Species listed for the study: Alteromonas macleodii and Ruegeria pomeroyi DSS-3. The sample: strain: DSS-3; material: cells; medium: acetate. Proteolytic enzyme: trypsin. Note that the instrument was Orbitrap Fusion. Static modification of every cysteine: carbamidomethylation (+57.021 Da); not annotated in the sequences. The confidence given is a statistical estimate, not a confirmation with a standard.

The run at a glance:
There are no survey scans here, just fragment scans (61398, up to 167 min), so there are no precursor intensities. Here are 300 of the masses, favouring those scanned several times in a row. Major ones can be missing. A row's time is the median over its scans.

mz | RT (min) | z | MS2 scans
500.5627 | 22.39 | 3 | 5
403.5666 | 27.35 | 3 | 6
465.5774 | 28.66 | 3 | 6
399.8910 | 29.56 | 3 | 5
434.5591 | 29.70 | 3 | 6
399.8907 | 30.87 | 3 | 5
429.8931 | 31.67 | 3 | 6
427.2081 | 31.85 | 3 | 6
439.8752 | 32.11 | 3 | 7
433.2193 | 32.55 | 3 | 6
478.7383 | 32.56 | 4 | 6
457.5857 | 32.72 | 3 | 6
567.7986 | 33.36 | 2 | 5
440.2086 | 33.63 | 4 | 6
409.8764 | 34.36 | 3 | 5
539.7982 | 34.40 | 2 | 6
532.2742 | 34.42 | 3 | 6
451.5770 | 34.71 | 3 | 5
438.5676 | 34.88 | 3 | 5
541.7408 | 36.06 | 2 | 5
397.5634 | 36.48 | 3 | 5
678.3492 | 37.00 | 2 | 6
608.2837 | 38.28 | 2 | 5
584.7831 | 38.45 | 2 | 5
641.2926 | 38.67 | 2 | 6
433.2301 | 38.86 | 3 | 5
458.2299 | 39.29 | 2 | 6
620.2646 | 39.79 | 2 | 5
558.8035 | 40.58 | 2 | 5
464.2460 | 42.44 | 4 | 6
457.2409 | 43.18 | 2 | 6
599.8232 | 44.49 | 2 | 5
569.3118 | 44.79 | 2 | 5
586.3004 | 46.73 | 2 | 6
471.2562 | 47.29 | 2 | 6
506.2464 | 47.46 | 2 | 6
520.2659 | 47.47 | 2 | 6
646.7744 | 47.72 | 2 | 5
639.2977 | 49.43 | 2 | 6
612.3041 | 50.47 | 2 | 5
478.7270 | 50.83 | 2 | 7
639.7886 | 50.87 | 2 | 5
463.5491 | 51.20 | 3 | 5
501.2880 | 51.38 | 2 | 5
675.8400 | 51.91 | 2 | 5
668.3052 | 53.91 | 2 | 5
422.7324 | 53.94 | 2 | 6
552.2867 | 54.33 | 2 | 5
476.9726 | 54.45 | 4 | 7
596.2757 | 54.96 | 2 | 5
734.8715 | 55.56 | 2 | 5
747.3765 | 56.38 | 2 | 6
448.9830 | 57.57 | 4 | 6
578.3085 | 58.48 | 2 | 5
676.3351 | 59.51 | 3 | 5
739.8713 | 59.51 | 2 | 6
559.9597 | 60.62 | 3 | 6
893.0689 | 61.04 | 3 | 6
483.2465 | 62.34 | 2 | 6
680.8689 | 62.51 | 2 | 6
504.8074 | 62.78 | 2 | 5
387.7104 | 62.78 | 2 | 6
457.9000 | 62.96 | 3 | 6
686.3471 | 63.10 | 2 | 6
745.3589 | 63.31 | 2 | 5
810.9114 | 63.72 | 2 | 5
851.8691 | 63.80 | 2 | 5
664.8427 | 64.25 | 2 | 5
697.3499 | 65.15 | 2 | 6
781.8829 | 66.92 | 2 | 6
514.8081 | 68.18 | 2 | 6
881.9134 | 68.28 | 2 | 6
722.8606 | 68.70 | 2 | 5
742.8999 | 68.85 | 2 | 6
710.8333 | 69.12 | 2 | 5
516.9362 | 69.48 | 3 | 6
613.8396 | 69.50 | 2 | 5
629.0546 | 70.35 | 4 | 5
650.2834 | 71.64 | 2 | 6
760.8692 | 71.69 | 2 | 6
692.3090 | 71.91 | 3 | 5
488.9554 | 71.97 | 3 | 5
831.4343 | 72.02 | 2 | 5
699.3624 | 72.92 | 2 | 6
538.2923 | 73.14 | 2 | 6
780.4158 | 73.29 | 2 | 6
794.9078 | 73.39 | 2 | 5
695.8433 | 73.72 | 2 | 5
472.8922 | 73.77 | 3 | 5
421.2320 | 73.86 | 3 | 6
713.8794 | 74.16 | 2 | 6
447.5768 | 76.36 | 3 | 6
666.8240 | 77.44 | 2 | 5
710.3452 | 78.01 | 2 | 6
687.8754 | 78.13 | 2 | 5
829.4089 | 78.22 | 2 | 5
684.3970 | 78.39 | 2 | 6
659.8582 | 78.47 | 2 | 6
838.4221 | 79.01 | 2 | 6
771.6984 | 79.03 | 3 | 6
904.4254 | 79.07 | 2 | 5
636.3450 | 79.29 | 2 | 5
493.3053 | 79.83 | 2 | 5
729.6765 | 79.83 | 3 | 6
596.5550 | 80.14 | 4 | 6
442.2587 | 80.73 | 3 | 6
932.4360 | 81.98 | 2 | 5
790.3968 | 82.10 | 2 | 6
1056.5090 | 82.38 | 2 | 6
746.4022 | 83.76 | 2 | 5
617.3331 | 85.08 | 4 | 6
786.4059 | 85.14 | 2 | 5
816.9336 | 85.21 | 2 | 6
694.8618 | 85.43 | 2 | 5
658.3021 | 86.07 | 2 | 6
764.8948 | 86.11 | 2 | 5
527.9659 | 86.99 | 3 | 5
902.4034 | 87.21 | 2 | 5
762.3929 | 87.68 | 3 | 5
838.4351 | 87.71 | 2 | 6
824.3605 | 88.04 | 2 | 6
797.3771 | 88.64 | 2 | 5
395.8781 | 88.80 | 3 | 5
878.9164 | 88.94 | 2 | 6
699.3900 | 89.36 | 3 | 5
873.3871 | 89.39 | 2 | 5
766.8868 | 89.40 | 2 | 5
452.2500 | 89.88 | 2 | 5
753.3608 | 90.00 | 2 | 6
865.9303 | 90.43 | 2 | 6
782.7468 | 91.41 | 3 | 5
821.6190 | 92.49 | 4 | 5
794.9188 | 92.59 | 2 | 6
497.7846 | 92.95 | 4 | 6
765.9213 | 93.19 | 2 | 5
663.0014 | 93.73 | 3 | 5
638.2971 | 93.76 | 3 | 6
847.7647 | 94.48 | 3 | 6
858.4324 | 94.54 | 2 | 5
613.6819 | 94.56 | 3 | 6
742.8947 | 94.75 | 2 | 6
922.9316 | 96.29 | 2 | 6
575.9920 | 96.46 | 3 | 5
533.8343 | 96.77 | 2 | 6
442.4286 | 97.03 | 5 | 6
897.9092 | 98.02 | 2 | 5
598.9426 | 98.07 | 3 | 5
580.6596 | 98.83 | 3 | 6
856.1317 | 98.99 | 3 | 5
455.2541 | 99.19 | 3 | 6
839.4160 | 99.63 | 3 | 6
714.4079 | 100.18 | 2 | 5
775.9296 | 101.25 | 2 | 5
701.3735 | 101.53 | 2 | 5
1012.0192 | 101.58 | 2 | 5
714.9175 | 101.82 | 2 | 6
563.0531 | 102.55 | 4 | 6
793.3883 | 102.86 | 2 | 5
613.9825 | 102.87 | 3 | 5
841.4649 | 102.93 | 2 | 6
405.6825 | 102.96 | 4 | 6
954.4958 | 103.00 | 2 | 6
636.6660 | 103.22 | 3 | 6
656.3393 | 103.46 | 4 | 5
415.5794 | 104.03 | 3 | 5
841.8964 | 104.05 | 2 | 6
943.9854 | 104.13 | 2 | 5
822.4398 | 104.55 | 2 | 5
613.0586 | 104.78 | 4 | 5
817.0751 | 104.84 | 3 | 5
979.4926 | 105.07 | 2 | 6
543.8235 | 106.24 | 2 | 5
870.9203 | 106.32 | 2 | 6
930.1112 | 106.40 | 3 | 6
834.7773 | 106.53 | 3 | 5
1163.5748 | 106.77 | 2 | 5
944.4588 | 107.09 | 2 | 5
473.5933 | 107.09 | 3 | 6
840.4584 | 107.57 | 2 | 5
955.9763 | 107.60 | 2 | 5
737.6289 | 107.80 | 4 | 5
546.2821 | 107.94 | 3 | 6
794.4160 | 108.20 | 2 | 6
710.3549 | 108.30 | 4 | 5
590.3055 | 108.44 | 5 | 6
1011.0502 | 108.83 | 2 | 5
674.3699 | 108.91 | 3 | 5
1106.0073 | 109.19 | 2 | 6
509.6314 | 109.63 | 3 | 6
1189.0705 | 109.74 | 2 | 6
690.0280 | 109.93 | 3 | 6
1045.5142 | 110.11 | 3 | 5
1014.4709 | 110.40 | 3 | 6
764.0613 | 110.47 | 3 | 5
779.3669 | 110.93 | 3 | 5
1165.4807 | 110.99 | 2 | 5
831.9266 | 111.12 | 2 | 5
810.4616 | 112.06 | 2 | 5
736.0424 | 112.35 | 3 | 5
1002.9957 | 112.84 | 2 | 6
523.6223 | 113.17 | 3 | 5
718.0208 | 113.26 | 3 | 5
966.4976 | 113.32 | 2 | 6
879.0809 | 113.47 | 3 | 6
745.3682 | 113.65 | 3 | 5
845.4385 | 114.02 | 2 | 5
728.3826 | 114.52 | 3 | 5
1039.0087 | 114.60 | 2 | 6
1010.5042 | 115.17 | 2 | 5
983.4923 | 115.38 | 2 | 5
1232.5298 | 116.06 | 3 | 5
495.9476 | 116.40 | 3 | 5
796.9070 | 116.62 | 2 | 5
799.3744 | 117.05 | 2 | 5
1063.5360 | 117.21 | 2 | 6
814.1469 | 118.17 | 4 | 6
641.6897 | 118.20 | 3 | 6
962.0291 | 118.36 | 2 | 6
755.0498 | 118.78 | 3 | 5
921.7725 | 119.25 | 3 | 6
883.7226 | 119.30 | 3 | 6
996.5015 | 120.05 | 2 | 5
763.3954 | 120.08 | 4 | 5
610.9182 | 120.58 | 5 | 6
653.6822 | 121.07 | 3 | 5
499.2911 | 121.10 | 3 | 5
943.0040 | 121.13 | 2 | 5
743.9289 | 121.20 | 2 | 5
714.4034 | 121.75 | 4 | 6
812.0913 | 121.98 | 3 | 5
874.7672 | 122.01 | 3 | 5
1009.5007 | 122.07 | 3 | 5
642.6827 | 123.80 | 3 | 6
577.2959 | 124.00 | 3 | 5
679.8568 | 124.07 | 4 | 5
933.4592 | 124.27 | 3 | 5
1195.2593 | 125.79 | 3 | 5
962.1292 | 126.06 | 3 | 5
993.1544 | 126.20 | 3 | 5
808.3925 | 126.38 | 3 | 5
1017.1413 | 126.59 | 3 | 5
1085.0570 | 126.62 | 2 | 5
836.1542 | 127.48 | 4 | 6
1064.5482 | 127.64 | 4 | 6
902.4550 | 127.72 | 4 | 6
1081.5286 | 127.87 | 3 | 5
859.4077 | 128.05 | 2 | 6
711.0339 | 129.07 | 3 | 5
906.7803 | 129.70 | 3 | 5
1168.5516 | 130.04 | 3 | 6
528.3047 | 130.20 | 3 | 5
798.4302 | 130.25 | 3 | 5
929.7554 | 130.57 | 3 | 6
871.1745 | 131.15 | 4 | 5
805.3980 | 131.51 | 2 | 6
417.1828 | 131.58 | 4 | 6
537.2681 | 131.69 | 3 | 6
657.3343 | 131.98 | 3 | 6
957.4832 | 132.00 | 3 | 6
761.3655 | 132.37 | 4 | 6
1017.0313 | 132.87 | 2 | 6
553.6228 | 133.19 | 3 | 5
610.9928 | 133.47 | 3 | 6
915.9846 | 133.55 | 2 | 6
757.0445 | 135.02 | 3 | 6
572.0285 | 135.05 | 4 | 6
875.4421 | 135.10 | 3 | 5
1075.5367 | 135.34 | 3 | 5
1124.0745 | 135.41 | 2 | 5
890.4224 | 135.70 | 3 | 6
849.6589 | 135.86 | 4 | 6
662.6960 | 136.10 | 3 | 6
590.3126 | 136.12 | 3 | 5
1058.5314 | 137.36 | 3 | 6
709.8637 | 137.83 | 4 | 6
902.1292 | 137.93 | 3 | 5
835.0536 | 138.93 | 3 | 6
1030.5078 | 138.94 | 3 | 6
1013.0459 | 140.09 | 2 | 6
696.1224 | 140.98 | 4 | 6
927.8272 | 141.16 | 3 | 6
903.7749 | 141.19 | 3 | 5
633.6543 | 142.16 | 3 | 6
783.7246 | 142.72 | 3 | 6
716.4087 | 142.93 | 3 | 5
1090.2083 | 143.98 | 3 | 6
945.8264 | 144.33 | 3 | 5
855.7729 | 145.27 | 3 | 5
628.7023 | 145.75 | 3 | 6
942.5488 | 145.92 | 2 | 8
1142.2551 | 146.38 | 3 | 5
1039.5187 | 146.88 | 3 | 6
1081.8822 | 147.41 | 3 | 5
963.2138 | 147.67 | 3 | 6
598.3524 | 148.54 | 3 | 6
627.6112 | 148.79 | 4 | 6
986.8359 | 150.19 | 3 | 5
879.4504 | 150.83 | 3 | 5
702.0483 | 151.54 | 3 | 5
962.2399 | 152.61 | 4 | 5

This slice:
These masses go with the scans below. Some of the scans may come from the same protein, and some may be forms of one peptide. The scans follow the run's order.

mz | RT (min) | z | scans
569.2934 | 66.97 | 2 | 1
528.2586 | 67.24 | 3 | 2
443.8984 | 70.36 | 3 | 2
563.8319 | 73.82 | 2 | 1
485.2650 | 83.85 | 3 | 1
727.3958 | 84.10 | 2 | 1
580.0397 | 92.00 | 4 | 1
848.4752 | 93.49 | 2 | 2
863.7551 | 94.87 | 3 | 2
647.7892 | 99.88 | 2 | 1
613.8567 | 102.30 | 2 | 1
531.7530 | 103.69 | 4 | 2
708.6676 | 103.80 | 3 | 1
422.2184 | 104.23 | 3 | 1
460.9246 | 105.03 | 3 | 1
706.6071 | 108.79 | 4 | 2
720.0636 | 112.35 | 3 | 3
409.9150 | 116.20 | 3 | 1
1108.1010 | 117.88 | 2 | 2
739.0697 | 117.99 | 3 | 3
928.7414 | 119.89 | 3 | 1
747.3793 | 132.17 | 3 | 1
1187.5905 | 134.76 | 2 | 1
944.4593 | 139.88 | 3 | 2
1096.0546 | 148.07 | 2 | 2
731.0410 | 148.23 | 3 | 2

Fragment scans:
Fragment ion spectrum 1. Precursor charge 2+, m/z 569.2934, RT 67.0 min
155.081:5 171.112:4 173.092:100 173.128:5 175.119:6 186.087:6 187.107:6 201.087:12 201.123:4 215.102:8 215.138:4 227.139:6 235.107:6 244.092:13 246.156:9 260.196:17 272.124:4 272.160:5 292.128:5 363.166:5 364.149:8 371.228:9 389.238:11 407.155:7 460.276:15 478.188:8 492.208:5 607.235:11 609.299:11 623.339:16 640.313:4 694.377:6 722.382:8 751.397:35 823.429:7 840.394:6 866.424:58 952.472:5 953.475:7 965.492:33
Top candidate: TAVDGAYAELK
Assignment confidence: confident
Alternative assignments: none close
Matched peaks:
155.081,b2-H2O
171.112,internal AV
173.092,b2
187.107,internal VD-CO
201.087,internal AE
215.102,internal VD
235.107,internal AY
244.092,internal DGA
260.196,y2
272.124,internal VDG
272.160,b3
292.128,internal GAY
363.166,internal GAYA
364.149,internal YAE
371.228,y3-H2O
389.238,y3
407.155,internal DGAY
460.276,y4
623.339,y5
694.377,y6
751.397,y7
866.424,y8
965.492,y9

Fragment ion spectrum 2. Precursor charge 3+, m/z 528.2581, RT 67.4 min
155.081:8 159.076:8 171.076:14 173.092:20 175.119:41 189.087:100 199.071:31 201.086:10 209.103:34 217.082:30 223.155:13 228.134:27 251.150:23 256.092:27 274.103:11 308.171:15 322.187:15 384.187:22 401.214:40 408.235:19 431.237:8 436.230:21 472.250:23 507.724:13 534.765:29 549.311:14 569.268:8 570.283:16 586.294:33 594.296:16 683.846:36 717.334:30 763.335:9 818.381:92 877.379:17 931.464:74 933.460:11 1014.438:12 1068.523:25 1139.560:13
Top candidate: DTGAVAHLTMNAPER
Assignment confidence: confident
Alternative assignments: none close
Matched peaks:
159.076,internal TG
175.119,y1
189.087,a2
199.071,b2-H2O
209.103,internal AH
217.082,b2
223.155,internal HL-CO
228.134,internal GAV
251.150,internal HL
256.092,b3-H2O
274.103,b3
308.171,internal VAH
322.187,internal AHL
384.187,y3-NH3
401.214,y3
472.250,y4
534.765,y9 2+
569.268,y5-NH3
570.283,y10 2+
586.294,y5
683.846,y13 2+
717.334,y6
818.381,y7
931.464,y8
1068.523,y9
1139.560,y10

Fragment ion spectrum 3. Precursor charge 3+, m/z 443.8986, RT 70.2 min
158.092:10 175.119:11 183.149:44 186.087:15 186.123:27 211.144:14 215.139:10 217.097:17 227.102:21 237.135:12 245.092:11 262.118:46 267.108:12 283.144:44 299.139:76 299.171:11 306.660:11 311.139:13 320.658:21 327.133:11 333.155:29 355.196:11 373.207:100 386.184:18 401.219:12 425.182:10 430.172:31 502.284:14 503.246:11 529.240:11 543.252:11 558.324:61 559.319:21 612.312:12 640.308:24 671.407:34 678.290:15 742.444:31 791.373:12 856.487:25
Top candidate: YYFNAIGKPEK
Assignment confidence: confident
Alternative assignments: none close
Matched peaks:
299.139,a2
299.171,internal NAI
327.133,b2
333.155,internal FNA
355.196,y3-H2O
373.207,y3
425.182,internal YFN
502.284,y9 2+
558.324,y5
671.407,y6
742.444,y7
856.487,y8

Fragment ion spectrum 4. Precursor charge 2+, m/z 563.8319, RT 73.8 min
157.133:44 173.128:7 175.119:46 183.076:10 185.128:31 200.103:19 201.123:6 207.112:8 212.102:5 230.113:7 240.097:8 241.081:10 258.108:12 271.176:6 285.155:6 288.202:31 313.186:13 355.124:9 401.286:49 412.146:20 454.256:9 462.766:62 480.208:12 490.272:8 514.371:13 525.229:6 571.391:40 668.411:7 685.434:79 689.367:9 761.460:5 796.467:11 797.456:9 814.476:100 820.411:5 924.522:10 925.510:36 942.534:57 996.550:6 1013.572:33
Top candidate: LAQENGLLIR
Assignment confidence: confident
Alternative assignments: none close
Matched peaks:
157.133,a2
175.119,y1
185.128,b2
200.103,internal AQ
230.113,internal QE-CO
240.097,internal QE-H2O
258.108,internal QE
271.176,y2-NH3
285.155,internal NGL
288.202,y2
313.186,b3
401.286,y3
462.766,y8-H2O 2+
514.371,y4
571.391,y5
668.411,y6-NH3
685.434,y6
796.467,y7-H2O
797.456,y7-NH3
814.476,y7
924.522,y8-H2O
925.510,y8-NH3
942.534,y8
996.550,y9-NH3
1013.572,y9

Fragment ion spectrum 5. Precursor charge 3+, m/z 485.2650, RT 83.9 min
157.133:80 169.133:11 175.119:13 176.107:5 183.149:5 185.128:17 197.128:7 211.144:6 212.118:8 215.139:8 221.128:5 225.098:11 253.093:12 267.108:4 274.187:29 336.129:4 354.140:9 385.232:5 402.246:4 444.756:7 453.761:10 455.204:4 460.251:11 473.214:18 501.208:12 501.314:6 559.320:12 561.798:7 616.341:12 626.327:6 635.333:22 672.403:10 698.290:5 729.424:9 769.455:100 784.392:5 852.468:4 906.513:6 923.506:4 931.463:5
Top candidate: AIFTDHPLVGEVR
Assignment confidence: confident
Alternative assignments: none close
Matched peaks:
157.133,a2
175.119,y1
183.149,internal PL-CO
185.128,b2
211.144,internal PL
225.098,internal DH-CO
253.093,internal DH
274.187,y2
336.129,internal TDH-H2O
354.140,internal TDH
385.232,y7 2+
444.756,y8-H2O 2+
453.761,y8 2+
460.251,y4
501.208,internal FTDH
559.320,y5
561.798,y10 2+
626.327,y11-H2O 2+
635.333,y11 2+
672.403,y6
769.455,y7
906.513,y8

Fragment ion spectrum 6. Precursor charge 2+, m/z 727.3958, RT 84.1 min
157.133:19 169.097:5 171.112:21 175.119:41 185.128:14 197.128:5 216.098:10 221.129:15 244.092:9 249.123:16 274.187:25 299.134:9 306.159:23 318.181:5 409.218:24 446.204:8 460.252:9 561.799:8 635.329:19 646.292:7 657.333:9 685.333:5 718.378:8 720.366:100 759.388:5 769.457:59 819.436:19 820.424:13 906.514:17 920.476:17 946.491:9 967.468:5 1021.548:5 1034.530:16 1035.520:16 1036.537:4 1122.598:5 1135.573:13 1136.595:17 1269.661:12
Same neutral mass as scan 5, in a different charge state and at about the same time. Recurring here: that scan's b2, y1, y2, y4, y7, y8, y10 2+ and y11 2+.
Top candidate: AIFTDHPLVGEVR
Assignment confidence: confident
Alternative assignments: none close
Matched peaks:
157.133,a2
175.119,y1
185.128,b2
274.187,y2
460.252,y4
561.799,y10 2+
635.329,y11 2+
657.333,a6
685.333,b6
769.457,y7
906.514,y8
1021.548,y9
1122.598,y10
1269.661,y11
Looks chimeric with: AVFTNTVPVDAYR (2+), giving b2 171.112, b3 318.181, y3 409.218, y6 720.366, y7 819.436, y9 1034.530, y10 1135.573

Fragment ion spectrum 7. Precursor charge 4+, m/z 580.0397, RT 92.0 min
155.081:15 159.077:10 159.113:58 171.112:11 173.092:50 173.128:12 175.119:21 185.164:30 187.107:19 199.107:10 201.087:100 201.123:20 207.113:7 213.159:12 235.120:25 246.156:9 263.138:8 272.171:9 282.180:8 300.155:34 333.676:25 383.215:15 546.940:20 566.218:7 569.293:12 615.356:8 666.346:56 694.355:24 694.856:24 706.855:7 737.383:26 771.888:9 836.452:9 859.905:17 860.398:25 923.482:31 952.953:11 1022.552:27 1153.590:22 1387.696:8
Top candidate: AEVLSVDSEPHMVSVAPWHAR
Assignment confidence: confident
Alternative assignments: none close
Matched peaks:
159.113,internal SV-CO
171.112,internal VA
173.092,a2
173.128,internal LS-CO
175.119,y1
185.164,internal VL-CO
187.107,internal SV
201.087,b2
201.123,internal LS
213.159,internal VL
235.120,internal PH
246.156,y2
300.155,b3
333.676,y5 2+
383.215,y3
569.293,y4
666.346,y5
694.355,y12 2+
694.856,y12 2+ isotope
737.383,y6
836.452,y7
859.905,y15 2+
923.482,y8
952.953,y17 2+
1022.552,y9
1153.590,y10
1387.696,y12

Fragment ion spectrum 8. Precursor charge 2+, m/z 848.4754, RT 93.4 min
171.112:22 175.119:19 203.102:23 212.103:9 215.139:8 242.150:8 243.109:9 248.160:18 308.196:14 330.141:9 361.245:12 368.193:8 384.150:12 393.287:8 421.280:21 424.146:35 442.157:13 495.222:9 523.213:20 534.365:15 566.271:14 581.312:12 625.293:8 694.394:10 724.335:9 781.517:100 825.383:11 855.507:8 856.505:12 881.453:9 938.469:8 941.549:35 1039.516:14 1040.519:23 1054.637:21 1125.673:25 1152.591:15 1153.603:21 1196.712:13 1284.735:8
Top candidate: AVAGNSAALCPPLIITK
Assignment confidence: confident
Alternative assignments: none close
Matched peaks:
171.112,b2
242.150,b3
243.109,internal AGN
248.160,y2
308.196,internal PPL
330.141,internal AGNS
361.245,y3
421.280,internal PPLI
534.365,internal PPLII
625.293,b8-NH3
781.517,y7
941.549,y8
1054.637,y9
1125.673,y10
1196.712,y11

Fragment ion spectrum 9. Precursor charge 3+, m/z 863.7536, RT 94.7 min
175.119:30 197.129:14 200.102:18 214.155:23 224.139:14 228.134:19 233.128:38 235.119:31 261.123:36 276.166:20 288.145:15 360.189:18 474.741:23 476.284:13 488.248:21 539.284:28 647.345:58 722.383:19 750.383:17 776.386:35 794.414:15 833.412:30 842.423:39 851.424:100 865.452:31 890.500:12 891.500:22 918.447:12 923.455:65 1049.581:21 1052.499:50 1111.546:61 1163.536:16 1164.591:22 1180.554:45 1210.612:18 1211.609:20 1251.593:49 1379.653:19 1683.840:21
Top candidate: HPATTTLEPYVQAQEFEGNSLTR
Assignment confidence: confident
Alternative assignments: none close
Matched peaks:
175.119,y1
200.102,internal QA
228.134,internal VQ
233.128,internal PY-CO
235.119,b2
261.123,internal PY
276.166,y2
288.145,b3-H2O
360.189,internal PYV
474.741,b9 2+
476.284,y4
488.248,internal PYVQ
647.345,y6
722.383,b7
776.386,y7
833.412,b8-H2O
851.424,b8
923.455,y8
1052.499,y9
1111.546,b10
1163.536,y10-NH3
1180.554,y10
1210.612,b11
1211.609,b11 isotope
1251.593,y11
1379.653,y12
Looks chimeric with: QLKPGGVLDPSPTHDAIANYIGATR (3+), giving y7 794.414, y8 865.452, y11 1164.591, y16 1683.840

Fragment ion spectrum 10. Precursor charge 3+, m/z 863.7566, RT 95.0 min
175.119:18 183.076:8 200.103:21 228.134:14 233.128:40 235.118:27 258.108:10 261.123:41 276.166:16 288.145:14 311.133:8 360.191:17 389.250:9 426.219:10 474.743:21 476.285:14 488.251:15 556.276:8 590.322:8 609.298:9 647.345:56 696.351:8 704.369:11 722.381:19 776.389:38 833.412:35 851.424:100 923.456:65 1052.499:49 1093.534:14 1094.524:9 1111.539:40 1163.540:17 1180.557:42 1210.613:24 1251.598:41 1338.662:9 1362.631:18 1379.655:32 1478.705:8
The same precursor as scan 9 and at about the same time. Recurring here: that scan's y4, y6, y7, y8, y9, y10, y11 and y12.
Top candidate: HPATTTLEPYVQAQEFEGNSLTR
Assignment confidence: confident
Alternative assignments: none close
Matched peaks:
175.119,y1
200.103,internal QA
228.134,internal VQ
233.128,internal PY-CO
235.118,b2
258.108,internal QE
261.123,internal PY
276.166,y2
288.145,b3-H2O
360.191,internal PYV
389.250,y3
426.219,b8 2+
474.743,b9 2+
476.285,y4
488.251,internal PYVQ
556.276,b10 2+
590.322,y5
609.298,b6
647.345,y6
696.351,b13-H2O 2+
704.369,b7-H2O
722.381,b7
776.389,y7
833.412,b8-H2O
851.424,b8
923.456,y8
1052.499,y9
1093.534,b10-H2O
1111.539,b10
1163.540,y10-NH3
1180.557,y10
1210.613,b11
1251.598,y11
1338.662,b12
1362.631,y12-NH3
1379.655,y12

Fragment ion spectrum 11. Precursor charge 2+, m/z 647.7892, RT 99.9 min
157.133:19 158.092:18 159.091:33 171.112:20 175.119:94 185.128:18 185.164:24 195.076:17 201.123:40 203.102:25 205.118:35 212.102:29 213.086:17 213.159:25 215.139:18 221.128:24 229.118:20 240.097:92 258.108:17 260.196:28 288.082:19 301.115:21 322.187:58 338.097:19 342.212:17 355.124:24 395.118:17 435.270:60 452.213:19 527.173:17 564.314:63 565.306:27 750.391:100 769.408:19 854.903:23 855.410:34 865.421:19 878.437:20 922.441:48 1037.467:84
Top candidate: EQDGDWELFR
Assignment confidence: confident
Alternative assignments: none close
Matched peaks:
158.092,y1-NH3
159.091,immonium W
175.119,y1
240.097,b2-H2O
258.108,b2
288.082,internal DGD
301.115,internal QDG
322.187,y2
355.124,b3-H2O
435.270,y3
527.173,b5-H2O
564.314,y4
750.391,y5
865.421,y6
922.441,y7
1037.467,y8

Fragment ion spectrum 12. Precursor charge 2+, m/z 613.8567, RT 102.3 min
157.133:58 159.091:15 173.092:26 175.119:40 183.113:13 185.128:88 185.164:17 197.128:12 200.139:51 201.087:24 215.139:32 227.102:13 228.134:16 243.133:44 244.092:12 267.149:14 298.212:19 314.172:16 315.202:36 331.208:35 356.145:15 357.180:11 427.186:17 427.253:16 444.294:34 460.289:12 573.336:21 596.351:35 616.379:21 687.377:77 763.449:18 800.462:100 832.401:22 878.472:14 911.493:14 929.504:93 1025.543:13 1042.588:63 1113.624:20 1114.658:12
Top candidate: LALELNEIGVR
Assignment confidence: confident
Alternative assignments: none close
Matched peaks:
157.133,a2
175.119,y1
185.128,b2
200.139,internal LN-CO
215.139,internal LE-CO
228.134,internal LN
243.133,internal LE
244.092,internal NE
298.212,b3
314.172,internal ALE
331.208,y3
427.253,b4
444.294,y4
573.336,y5
687.377,y6
800.462,y7
911.493,y8-H2O
929.504,y8
1042.588,y9
1113.624,y10

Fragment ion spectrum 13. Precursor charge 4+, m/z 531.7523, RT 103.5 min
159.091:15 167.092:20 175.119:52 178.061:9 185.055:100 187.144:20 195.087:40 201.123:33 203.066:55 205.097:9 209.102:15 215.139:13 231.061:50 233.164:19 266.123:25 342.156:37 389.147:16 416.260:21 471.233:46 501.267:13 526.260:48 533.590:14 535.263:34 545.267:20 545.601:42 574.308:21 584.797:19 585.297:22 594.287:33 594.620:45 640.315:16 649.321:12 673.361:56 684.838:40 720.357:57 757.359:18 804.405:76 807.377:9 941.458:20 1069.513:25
Top candidate: DDLFGHAAEVGAHMQEQLR
Assignment confidence: confident
Alternative assignments: none close
Matched peaks:
167.092,internal GH-CO
175.119,y1
195.087,internal GH
203.066,a2
205.097,internal FG
209.102,internal HA
231.061,b2
266.123,internal GHA
342.156,internal FGH
389.147,internal MQE
416.260,y3
471.233,y7 2+
526.260,y14 3+
535.263,y9 2+
545.267,y15 3+
584.797,y10 2+
585.297,y10 2+ isotope
594.287,y16 3+
594.620,y16 3+ isotope
640.315,y11-H2O 2+
649.321,y11 2+
673.361,y5
684.838,y12 2+
720.357,y13 2+
804.405,y6
941.458,y7
1069.513,y9

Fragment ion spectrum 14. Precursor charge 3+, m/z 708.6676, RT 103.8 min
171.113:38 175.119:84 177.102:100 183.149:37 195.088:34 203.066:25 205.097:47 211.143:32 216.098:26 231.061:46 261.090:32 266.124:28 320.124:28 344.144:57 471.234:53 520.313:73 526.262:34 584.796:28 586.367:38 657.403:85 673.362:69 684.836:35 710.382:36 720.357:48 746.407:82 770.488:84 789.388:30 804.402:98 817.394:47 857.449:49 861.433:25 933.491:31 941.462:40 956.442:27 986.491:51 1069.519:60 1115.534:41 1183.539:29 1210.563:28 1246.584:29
The same neutral mass as scan 13, in a different charge state and at about the same time. Shared peaks include scan 13's y5, y6, y7, y7 2+, y9, y10 2+, y12 2+ and y13 2+.
Top candidate: DDLFGHAAEVGAHMQEQLR
Assignment confidence: confident
Alternative assignments: none close
Matched peaks:
175.119,y1
195.088,internal GH
203.066,a2
231.061,b2
266.124,internal GHA
344.144,b3
471.234,y7 2+
526.262,y9-H2O 2+
584.796,y10 2+
673.362,y5
684.836,y12 2+
720.357,y13 2+
804.402,y6
817.394,y15 2+
941.462,y7
1069.519,y9
1183.539,b12
Looks chimeric with: GFDSFDPEPYLK (2+), giving b2 205.097, b3 320.124, y4 520.313, y6 746.407, y7 861.433, y10 1210.563

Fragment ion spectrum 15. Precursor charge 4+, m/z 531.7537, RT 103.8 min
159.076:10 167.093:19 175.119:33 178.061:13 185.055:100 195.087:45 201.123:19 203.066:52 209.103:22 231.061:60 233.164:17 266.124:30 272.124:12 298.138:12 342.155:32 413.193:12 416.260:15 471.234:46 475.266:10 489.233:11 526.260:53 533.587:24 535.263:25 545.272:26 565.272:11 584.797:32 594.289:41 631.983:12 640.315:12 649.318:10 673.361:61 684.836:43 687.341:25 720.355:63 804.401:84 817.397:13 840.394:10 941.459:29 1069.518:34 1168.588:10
The same neutral mass as scan 14, in a different charge state and at about the same time. The peaks in common include scan 14's y6, y7, y7 2+, y9, y10 2+, y12 2+, y13 2+ and y15 2+.
Top candidate: DDLFGHAAEVGAHMQEQLR
Assignment confidence: confident
Alternative assignments: none close
Matched peaks:
167.093,internal GH-CO
175.119,y1
195.087,internal GH
203.066,a2
209.103,internal HA
231.061,b2
266.124,internal GHA
272.124,internal AAE
342.155,internal FGH
413.193,internal FGHA
416.260,y3
471.234,y7 2+
526.260,y14 3+
535.263,y9 2+
545.272,y15 3+
584.797,y10 2+
594.289,y16 3+
631.983,y17 3+
640.315,y11-H2O 2+
649.318,y11 2+
673.361,y5
684.836,y12 2+
720.355,y13 2+
804.401,y6
817.397,y15 2+
941.459,y7
1069.518,y9
1168.588,y10

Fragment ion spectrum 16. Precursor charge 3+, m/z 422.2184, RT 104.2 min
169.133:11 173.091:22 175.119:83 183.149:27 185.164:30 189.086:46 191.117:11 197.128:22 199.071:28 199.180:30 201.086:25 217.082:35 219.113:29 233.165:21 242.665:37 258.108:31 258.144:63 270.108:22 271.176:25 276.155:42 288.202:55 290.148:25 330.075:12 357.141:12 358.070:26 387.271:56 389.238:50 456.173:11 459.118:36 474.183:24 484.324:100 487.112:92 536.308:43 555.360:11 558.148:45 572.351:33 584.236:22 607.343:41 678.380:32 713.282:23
Top candidate: DTAEGIAAFIEK
Assignment confidence: confident
Alternative assignments: none close
Matched peaks:
189.086,a2
199.071,b2-H2O
217.082,b2
258.108,internal AEG
258.144,y2-H2O
270.108,b3-H2O
276.155,y2
290.148,internal AAF
389.238,y3
456.173,b5-H2O
474.183,b5
536.308,y4
607.343,y5
678.380,y6

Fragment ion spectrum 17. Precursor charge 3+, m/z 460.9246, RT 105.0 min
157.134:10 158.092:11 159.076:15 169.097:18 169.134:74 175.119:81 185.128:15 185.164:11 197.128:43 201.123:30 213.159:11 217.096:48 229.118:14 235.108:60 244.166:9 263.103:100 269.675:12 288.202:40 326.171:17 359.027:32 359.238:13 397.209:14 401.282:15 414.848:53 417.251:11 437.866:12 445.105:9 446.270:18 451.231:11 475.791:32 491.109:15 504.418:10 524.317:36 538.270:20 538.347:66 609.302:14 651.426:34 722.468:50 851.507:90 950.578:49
Top candidate: FDAPVEALHILR
Assignment confidence: confident
Alternative assignments: none close
Matched peaks:
157.134,internal AL-CO
158.092,y1-NH3
169.097,internal AP
169.134,internal PV-CO
175.119,y1
185.128,internal AL
197.128,internal PV
201.123,internal VE-CO
229.118,internal VE
235.108,a2
263.103,b2
269.675,y4 2+
288.202,y2
326.171,internal PVE
397.209,internal APVE
401.282,y3
417.251,y7-H2O 2+
451.231,internal EALH
475.791,y8 2+
524.317,y9 2+
538.347,y4
651.426,y5
722.468,y6
851.507,y7
950.578,y8

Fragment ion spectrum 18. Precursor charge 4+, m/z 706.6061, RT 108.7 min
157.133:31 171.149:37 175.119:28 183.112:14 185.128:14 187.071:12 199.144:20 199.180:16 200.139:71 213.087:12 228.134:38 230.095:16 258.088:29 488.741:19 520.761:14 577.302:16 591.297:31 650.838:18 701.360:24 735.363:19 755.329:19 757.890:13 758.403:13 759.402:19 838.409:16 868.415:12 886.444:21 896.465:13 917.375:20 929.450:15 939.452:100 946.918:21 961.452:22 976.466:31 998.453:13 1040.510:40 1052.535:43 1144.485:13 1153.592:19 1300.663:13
Top candidate: ALSDRPSPDLPCLTFLGSHEQIVDR
Assignment confidence: probable
Alternative assignments: none close
Matched peaks:
157.133,a2
175.119,y1
185.128,b2
213.087,internal PD
520.761,y9 2+
577.302,y10 2+
591.297,y15 3+
650.838,y11 2+
701.360,y12 2+
759.402,y6
886.444,y15 2+
896.465,y7
939.452,b9
1040.510,y9
1052.535,b10
1153.592,y10
1300.663,y11

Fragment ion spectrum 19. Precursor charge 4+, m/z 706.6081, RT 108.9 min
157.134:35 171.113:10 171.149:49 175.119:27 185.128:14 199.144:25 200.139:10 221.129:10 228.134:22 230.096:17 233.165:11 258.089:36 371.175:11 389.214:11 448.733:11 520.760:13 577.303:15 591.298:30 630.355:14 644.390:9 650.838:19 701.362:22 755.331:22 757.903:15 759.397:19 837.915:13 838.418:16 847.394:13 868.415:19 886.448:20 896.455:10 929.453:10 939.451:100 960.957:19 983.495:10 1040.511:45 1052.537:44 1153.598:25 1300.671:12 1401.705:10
Same precursor as scan 18 and at about the same time. Shared peaks include scan 18's y9 2+, y10, y10 2+, y11, y11 2+, y12 2+, y15 2+ and y15 3+.
Top candidate: ALSDRPSPDLPCLTFLGSHEQIVDR
Assignment confidence: confident
Alternative assignments: none close
Matched peaks:
157.134,a2
171.113,internal LG
175.119,y1
185.128,b2
230.096,internal PC-CO
258.089,internal PC
371.175,internal LPC
389.214,y3
448.733,y7 2+
520.760,y9 2+
577.303,y10 2+
591.298,y15 3+
630.355,y5
650.838,y11 2+
701.362,y12 2+
757.903,y13 2+
759.397,y6
837.915,y14 2+
838.418,y14 2+ isotope
886.448,y15 2+
896.455,y7
939.451,b9
983.495,y8
1040.511,y9
1052.537,b10
1153.598,y10
1300.671,y11
1401.705,y12

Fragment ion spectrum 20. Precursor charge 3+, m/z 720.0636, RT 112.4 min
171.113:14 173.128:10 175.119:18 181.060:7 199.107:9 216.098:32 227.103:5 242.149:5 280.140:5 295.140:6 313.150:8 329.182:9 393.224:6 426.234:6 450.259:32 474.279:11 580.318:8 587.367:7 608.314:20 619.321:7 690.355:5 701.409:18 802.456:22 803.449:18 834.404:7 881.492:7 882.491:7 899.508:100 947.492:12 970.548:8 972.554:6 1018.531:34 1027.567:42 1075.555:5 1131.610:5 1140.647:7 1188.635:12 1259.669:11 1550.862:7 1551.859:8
Top candidate: SQLAAHPELALGAPTNIWLR
Assignment confidence: confident
Alternative assignments: none close
Matched peaks:
171.113,internal LG
175.119,y1
199.107,internal PT
216.098,b2
227.103,internal PE
242.149,internal QL
280.140,internal AAH
295.140,internal PTN-H2O
313.150,internal PTN
329.182,b3
393.224,internal LAAH
426.234,internal PTNI
450.259,y7 2+
474.279,y3
580.318,a6
587.367,y4
608.314,b6
701.409,y5
802.456,y6
834.404,b8
881.492,y7-H2O
882.491,y7-H2O isotope
899.508,y7
947.492,b9
970.548,y8
1018.531,b10
1027.567,y9
1131.610,b11
1140.647,y10
1188.635,b12
1259.669,b13
1550.862,y14
1551.859,y14 isotope

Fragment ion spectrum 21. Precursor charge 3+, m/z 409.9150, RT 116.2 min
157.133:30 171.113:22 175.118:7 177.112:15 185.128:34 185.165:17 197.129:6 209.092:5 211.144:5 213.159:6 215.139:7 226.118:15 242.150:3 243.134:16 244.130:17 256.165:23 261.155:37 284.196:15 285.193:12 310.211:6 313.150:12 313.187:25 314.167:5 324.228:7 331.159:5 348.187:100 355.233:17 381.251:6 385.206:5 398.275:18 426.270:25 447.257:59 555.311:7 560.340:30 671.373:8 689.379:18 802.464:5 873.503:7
Top candidate: GLIAALELVSNK
Assignment confidence: confident
Alternative assignments: none close
Matched peaks:
157.133,internal IA-CO
171.113,b2
185.128,internal IA
185.165,internal LV-CO
213.159,internal LV
215.139,internal LE-CO
243.134,internal LE
244.130,y2-NH3
256.165,internal IAA
261.155,y2
284.196,b3
331.159,y3-NH3
348.187,y3
355.233,b4
385.206,internal AALE
398.275,a5
426.270,b5
447.257,y4
560.340,y5
671.373,y6-H2O
689.379,y6
802.464,y7
873.503,y8

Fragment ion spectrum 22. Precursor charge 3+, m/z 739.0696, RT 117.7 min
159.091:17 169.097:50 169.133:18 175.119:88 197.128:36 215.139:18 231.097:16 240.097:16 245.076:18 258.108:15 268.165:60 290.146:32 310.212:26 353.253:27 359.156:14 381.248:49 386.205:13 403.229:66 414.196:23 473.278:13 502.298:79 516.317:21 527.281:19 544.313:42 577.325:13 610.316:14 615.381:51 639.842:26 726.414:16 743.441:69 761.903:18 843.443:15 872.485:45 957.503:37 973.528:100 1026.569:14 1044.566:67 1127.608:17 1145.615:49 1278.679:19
Top candidate: APVIYPTTNLTATEQLVLDR
Assignment confidence: confident
Alternative assignments: none close
Matched peaks:
169.097,b2
169.133,internal PV-CO
175.119,y1
197.128,internal PV
215.139,internal LT
231.097,internal TE
240.097,internal EQ-H2O
258.108,internal EQ
268.165,b3
290.146,y2
310.212,internal PVI
353.253,a4
359.156,internal TEQ
381.248,b4
386.205,y3-NH3
403.229,y3
414.196,internal PTTN
473.278,internal PVIY
502.298,y4
516.317,a5
527.281,internal PTTNL
544.313,b5
615.381,y5
726.414,y6-NH3
743.441,y6
872.485,y7
957.503,b9
973.528,y8
1044.566,y9
1127.608,y10-H2O
1145.615,y10

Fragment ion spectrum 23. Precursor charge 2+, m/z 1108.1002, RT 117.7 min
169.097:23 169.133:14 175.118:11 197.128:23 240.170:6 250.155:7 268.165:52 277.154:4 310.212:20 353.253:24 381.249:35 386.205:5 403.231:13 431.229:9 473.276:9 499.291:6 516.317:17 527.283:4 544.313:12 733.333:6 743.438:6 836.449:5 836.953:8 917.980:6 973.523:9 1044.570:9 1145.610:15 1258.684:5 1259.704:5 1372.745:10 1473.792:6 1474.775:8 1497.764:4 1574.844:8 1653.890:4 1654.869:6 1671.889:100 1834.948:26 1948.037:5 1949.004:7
Same neutral mass as scan 22, at another charge and at about the same time. Shared peaks include that scan's b4, b5, y1, y3, y6, y8, y9 and y10.
Top candidate: APVIYPTTNLTATEQLVLDR
Assignment confidence: confident
Alternative assignments: none close
Matched peaks:
169.097,b2
169.133,internal PV-CO
175.118,y1
197.128,internal PV
240.170,a3
250.155,b3-H2O
268.165,b3
277.154,internal IY
310.212,internal PVI
353.253,a4
381.249,b4
386.205,y3-NH3
403.231,y3
473.276,internal PVIY
516.317,a5
527.283,internal PTTNL
544.313,b5
743.438,y6
836.449,y15 2+
836.953,y15 2+ isotope
917.980,y16 2+
973.523,y8
1044.570,y9
1145.610,y10
1258.684,y11
1372.745,y12
1473.792,y13
1574.844,y14
1653.890,y15-H2O
1654.869,y15-NH3
1671.889,y15
1834.948,y16
1948.037,y17

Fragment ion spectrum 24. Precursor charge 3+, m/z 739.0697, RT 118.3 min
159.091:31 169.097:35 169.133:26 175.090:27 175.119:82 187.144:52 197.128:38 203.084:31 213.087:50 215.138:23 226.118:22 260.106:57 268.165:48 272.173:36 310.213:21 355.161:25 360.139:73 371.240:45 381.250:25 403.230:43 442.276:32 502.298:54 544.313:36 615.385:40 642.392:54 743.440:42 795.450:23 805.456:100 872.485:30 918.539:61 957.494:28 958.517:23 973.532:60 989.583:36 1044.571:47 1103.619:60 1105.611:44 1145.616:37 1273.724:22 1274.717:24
The same precursor as scan 22. Shared peaks include scan 22's y3, y4, y5, y6, y7, y8, y9 and y10.
Top candidate: APVIYPTTNLTATEQLVLDR
Assignment confidence: confident
Alternative assignments: none close
Matched peaks:
169.097,b2
175.119,y1
268.165,b3
310.213,internal PVI
381.250,b4
403.230,y3
502.298,y4
544.313,b5
615.385,y5
743.440,y6
872.485,y7
957.494,b9
973.532,y8
1044.571,y9
1145.616,y10

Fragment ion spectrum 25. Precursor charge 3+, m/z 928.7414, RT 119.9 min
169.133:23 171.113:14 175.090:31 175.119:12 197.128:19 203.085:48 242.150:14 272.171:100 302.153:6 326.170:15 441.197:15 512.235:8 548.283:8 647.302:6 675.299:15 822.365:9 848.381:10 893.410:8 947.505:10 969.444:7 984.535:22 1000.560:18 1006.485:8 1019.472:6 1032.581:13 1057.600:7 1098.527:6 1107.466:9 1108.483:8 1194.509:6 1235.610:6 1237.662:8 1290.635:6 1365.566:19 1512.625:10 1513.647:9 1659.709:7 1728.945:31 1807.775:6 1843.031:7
Top candidate: AMVPVEDAYFFFGNSGSDANDTHYK at M+2
Assignment confidence: probable
Alternative assignments: none close
Matched peaks:
175.090,a2
203.085,b2
302.153,b3
326.170,internal PVE
441.197,internal PVED
512.235,internal PVEDA
548.283,y4
675.299,internal PVEDAY
848.381,y7
1107.466,y10
1194.509,y11
1365.566,y13
1512.625,y14
1659.709,y15

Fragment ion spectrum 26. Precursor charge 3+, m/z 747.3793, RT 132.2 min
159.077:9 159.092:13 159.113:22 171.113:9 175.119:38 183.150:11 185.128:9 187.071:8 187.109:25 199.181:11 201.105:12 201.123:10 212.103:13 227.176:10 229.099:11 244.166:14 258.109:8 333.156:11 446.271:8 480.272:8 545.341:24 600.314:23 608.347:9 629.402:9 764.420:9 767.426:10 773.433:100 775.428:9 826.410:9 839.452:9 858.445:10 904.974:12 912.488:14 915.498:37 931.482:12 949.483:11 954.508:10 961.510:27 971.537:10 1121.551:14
Top candidate: FGVNGVNIGLFCSTPMVALSR at M+1
Assignment confidence: possible
Alternative assignments: FGVN[Deamidated]GVNIGLFCSTPMVALSR - unlikely
A deamidated peptide is hard to tell from a heavier isotope of the unmodified one.
Matched peaks (first sequence):
175.119,y1
446.271,y4
545.341,y5
773.433,y7
858.445,b9
954.508,b10-NH3
961.510,y9
971.537,b10
1121.551,y10

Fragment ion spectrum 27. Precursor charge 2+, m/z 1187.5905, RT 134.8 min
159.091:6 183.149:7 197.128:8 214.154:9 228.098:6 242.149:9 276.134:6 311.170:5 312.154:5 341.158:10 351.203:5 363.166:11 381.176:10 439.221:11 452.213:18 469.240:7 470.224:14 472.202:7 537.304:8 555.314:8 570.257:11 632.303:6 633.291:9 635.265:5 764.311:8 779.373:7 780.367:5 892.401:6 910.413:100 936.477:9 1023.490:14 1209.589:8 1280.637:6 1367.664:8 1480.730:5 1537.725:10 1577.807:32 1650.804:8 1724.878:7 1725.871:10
Top candidate: QLSSAYFPISASVIPGWMYEK
Assignment confidence: confident
Alternative assignments: none close
Matched peaks:
159.091,immonium W
214.154,a2
242.149,b2
311.170,b3-H2O
312.154,b3-NH3
341.158,internal PGW
439.221,y3
469.240,b5-H2O
470.224,b5-NH3
472.202,internal PGWM
555.314,internal PISASV
570.257,y4
632.303,b6-H2O
633.291,b6-NH3
635.265,internal PGWMY
764.311,internal PGWMYE
779.373,b7-H2O
780.367,b7-NH3
892.401,y7-H2O
910.413,y7
1023.490,y8
1209.589,y10
1280.637,y11
1367.664,y12
1480.730,y13
1577.807,y14
1724.878,y15
1725.871,y15 isotope

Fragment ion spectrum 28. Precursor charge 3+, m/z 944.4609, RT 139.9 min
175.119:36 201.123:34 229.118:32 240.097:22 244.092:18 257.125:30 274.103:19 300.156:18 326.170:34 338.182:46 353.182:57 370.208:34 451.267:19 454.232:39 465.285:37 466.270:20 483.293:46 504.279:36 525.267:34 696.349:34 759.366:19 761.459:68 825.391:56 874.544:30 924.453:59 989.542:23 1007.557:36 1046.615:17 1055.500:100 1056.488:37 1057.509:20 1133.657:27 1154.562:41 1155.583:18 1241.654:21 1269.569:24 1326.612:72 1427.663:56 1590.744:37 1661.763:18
Top candidate: QQLLPLDQAYAYTGDVMVENMLYR
Assignment confidence: confident
Alternative assignments: none close
Matched peaks:
175.119,y1
240.097,b2-NH3
244.092,internal DQ
257.125,b2
274.103,internal TGD
326.170,internal PLD
338.182,y2
353.182,b3-NH3
370.208,b3
451.267,y3
454.232,internal PLDQ
465.285,b4-H2O
466.270,b4-NH3
483.293,b4
525.267,internal PLDQA
696.349,y5
825.391,y6
924.453,y7
989.542,b9-H2O
1007.557,b9
1055.500,y8
1154.562,y9
1241.654,b11
1326.612,y11
1427.663,y12
1590.744,y13
1661.763,y14
Looks chimeric with: DIAPEDAQEAGGDVAFLSTALPYLGAIK (3+), giving b2 229.118, b3 300.156, y7 761.459, y8 874.544, y11 1133.657

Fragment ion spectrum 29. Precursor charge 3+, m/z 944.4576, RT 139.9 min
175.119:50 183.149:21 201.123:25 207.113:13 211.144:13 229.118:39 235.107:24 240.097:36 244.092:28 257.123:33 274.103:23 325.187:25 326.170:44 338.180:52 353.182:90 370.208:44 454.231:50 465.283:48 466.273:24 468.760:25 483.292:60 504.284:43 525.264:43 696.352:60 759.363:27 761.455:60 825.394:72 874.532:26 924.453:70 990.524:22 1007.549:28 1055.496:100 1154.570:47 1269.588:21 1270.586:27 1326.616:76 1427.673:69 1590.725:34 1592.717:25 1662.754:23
Same precursor as scan 28 and at about the same time. Recurring here: that scan's y5, y6, y7, y8, y9, y11, y12 and y13.
Top candidate: QQLLPLDQAYAYTGDVMVENMLYR
Assignment confidence: confident
Alternative assignments: none close
Matched peaks:
175.119,y1
183.149,internal LP-CO
201.123,internal LD-CO
207.113,internal AY-CO
211.144,internal LP
229.118,internal LD
235.107,internal AY
240.097,b2-NH3
244.092,internal DQ
257.123,b2
274.103,internal TGD
326.170,internal PLD
338.180,y2
353.182,b3-NH3
370.208,b3
454.231,internal PLDQ
465.283,b4-H2O
466.273,b4-NH3
483.292,b4
525.264,internal PLDQA
696.352,y5
825.394,y6
924.453,y7
990.524,b9-NH3
1007.549,b9
1055.496,y8
1154.570,y9
1269.588,y10
1270.586,y10 isotope
1326.616,y11
1427.673,y12
1590.725,y13

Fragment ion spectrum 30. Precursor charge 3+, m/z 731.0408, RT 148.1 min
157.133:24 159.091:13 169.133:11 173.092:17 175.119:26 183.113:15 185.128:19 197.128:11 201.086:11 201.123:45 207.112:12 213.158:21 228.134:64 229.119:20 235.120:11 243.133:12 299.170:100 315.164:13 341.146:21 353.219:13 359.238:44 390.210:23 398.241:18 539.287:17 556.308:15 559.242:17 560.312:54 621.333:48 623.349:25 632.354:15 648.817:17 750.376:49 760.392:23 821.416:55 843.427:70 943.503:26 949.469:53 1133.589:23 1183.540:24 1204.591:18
Top candidate: LNALSDEMLAALQAEFDALR
Assignment confidence: probable
Alternative assignments: none close
Matched peaks:
157.133,internal AL-CO
173.092,internal AE-CO
175.119,y1
183.113,internal LS-H2O
185.128,internal AL
201.086,internal AE
201.123,internal LS
228.134,b2
299.170,b3
359.238,y3
621.333,y5
750.376,y6
821.416,y7
949.469,y8
1133.589,y10

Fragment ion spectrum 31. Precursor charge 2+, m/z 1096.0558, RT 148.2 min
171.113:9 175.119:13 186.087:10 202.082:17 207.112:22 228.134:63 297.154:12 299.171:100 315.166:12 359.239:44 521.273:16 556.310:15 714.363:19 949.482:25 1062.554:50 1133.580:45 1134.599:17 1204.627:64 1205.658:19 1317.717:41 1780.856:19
The same neutral mass as scan 30, in a different charge state and at about the same time. Recurring here: scan 30's b2, b3, y1, y3, y8 and y10.
Top candidate: LNALSDEMLAALQAEFDALR
Assignment confidence: probable
Alternative assignments: none close
Matched peaks:
175.119,y1
186.087,internal NA
228.134,b2
299.171,b3
359.239,y3
949.482,y8
1062.554,y9
1133.580,y10
1204.627,y11
1317.717,y12

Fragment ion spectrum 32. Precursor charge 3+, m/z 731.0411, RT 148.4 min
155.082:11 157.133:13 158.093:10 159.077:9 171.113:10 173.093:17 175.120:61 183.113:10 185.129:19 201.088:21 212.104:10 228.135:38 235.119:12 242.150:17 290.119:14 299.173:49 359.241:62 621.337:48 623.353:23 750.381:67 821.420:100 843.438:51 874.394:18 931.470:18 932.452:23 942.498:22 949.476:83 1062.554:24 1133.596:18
The same precursor as scan 30 and at about the same time. Shared peaks include that scan's b3, y1, y3, y5, y6, y7, y8 and y10.
Top candidate: LNALSDEMLAALQAEFDALR
Assignment confidence: confident
Alternative assignments: none close
Matched peaks:
157.133,internal AL-CO
158.093,y1-NH3
173.093,internal AE-CO
175.120,y1
185.129,internal AL
201.088,internal AE
228.135,b2
242.150,internal LQ
299.173,b3
359.241,y3
621.337,y5
750.381,y6
821.420,y7
874.394,b8
931.470,y8-H2O
932.452,y8-NH3
949.476,y8
1062.554,y9
1133.596,y10

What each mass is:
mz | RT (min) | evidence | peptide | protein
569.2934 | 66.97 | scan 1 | TAVDGAYAELK | Aminotransferase, class III family (Q5LU89)
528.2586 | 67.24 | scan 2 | DTGAVAHLTMNAPER | Enoyl-CoA hydratase domain-containing protein 3, mitochondrial (Q5LSS9)
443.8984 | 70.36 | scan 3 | YYFNAIGKPEK | Aminotransferase, class III family (Q5LU89)
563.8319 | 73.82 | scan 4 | LAQENGLLIR | Aminotransferase, class III family (Q5LU89)
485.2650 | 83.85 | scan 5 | AIFTDHPLVGEVR | Aminotransferase, class III family (Q5LU89)
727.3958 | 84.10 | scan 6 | AIFTDHPLVGEVR | Aminotransferase, class III family (Q5LU89)
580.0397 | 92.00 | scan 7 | AEVLSVDSEPHMVSVAPWHAR | Uncharacterized protein (Q5LLE4)
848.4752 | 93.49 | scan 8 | AVAGNSAALCPPLIITK | Aminotransferase, class III family (Q5LU89)
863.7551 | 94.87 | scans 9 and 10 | HPATTTLEPYVQAQEFEGNSLTR | Hydrolase, alpha/beta fold family (Q5LTK0)
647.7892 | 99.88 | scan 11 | EQDGDWELFR | Uncharacterized protein (Q5LLE4)
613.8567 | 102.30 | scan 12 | LALELNEIGVR | Uncharacterized protein (Q5LLE4)
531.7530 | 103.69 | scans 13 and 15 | DDLFGHAAEVGAHMQEQLR | Aminotransferase, class III family (Q5LU89)
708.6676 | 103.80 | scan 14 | DDLFGHAAEVGAHMQEQLR | Aminotransferase, class III family (Q5LU89)
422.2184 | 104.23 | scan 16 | DTAEGIAAFIEK | Enoyl-CoA hydratase domain-containing protein 3, mitochondrial (Q5LSS9)
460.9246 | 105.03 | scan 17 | FDAPVEALHILR | Aminotransferase, class III family (Q5LU89)
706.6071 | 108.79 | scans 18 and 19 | ALSDRPSPDLPCLTFLGSHEQIVDR | Hydrolase, alpha/beta fold family (Q5LTK0)
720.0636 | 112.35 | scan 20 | SQLAAHPELALGAPTNIWLR | Hydrolase, alpha/beta fold family (Q5LTK0)
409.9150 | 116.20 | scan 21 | GLIAALELVSNK | Aminotransferase, class III family (Q5LU89)
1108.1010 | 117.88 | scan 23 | APVIYPTTNLTATEQLVLDR | Aminotransferase, class III family (Q5LU89)
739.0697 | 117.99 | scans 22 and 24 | APVIYPTTNLTATEQLVLDR | Aminotransferase, class III family (Q5LU89)
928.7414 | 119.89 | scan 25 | AMVPVEDAYFFFGNSGSDANDTHYK at M+2 | Aminotransferase, class III family (Q5LU89)
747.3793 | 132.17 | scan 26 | FGVNGVNIGLFCSTPMVALSR at M+1 (uncertain) | Enoyl-CoA hydratase domain-containing protein 3, mitochondrial (Q5LSS9)
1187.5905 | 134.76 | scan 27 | QLSSAYFPISASVIPGWMYEK | Aminotransferase, class III family (Q5LU89)
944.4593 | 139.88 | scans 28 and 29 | QQLLPLDQAYAYTGDVMVENMLYR | Enoyl-CoA hydratase domain-containing protein 3, mitochondrial (Q5LSS9)
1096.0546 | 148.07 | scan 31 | LNALSDEMLAALQAEFDALR | Enoyl-CoA hydratase domain-containing protein 3, mitochondrial (Q5LSS9)
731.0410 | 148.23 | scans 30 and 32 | LNALSDEMLAALQAEFDALR | Enoyl-CoA hydratase domain-containing protein 3, mitochondrial (Q5LSS9)

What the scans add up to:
- Scans 1, 3, 4, 5, 6, 8, 13, 14, 15, 17, 21, 22, 23, 24, 25 and 27: 11 peptides of Aminotransferase, class III family (SPO1166, Q5LU89). These scans cover residues 2-21, 88-112, 116-126, 156-167, 275-295, 332-363, 366-377, 395-421 and 433-443 of its 450 residues.
- Scans 2, 16, 26, 28, 29, 30, 31 and 32: 5 peptides of Enoyl-CoA hydratase domain-containing protein 3, mitochondrial (SPO1687, Q5LSS9). These scans cover residues 8-42, 133-153 and 219-254 of its 261 residues.
- Scans 7, 11 and 12: 3 peptides of Uncharacterized protein (SPOA0083, Q5LLE4). These scans cover residues 222-231, 324-334 and 345-365 of its 367 residues.
- Scans 9, 10, 18, 19 and 20: 3 peptides of Hydrolase, alpha/beta fold family (SPO1414, Q5LTK0). These scans cover residues 183-205, 215-234 and 242-266 of its 320 residues.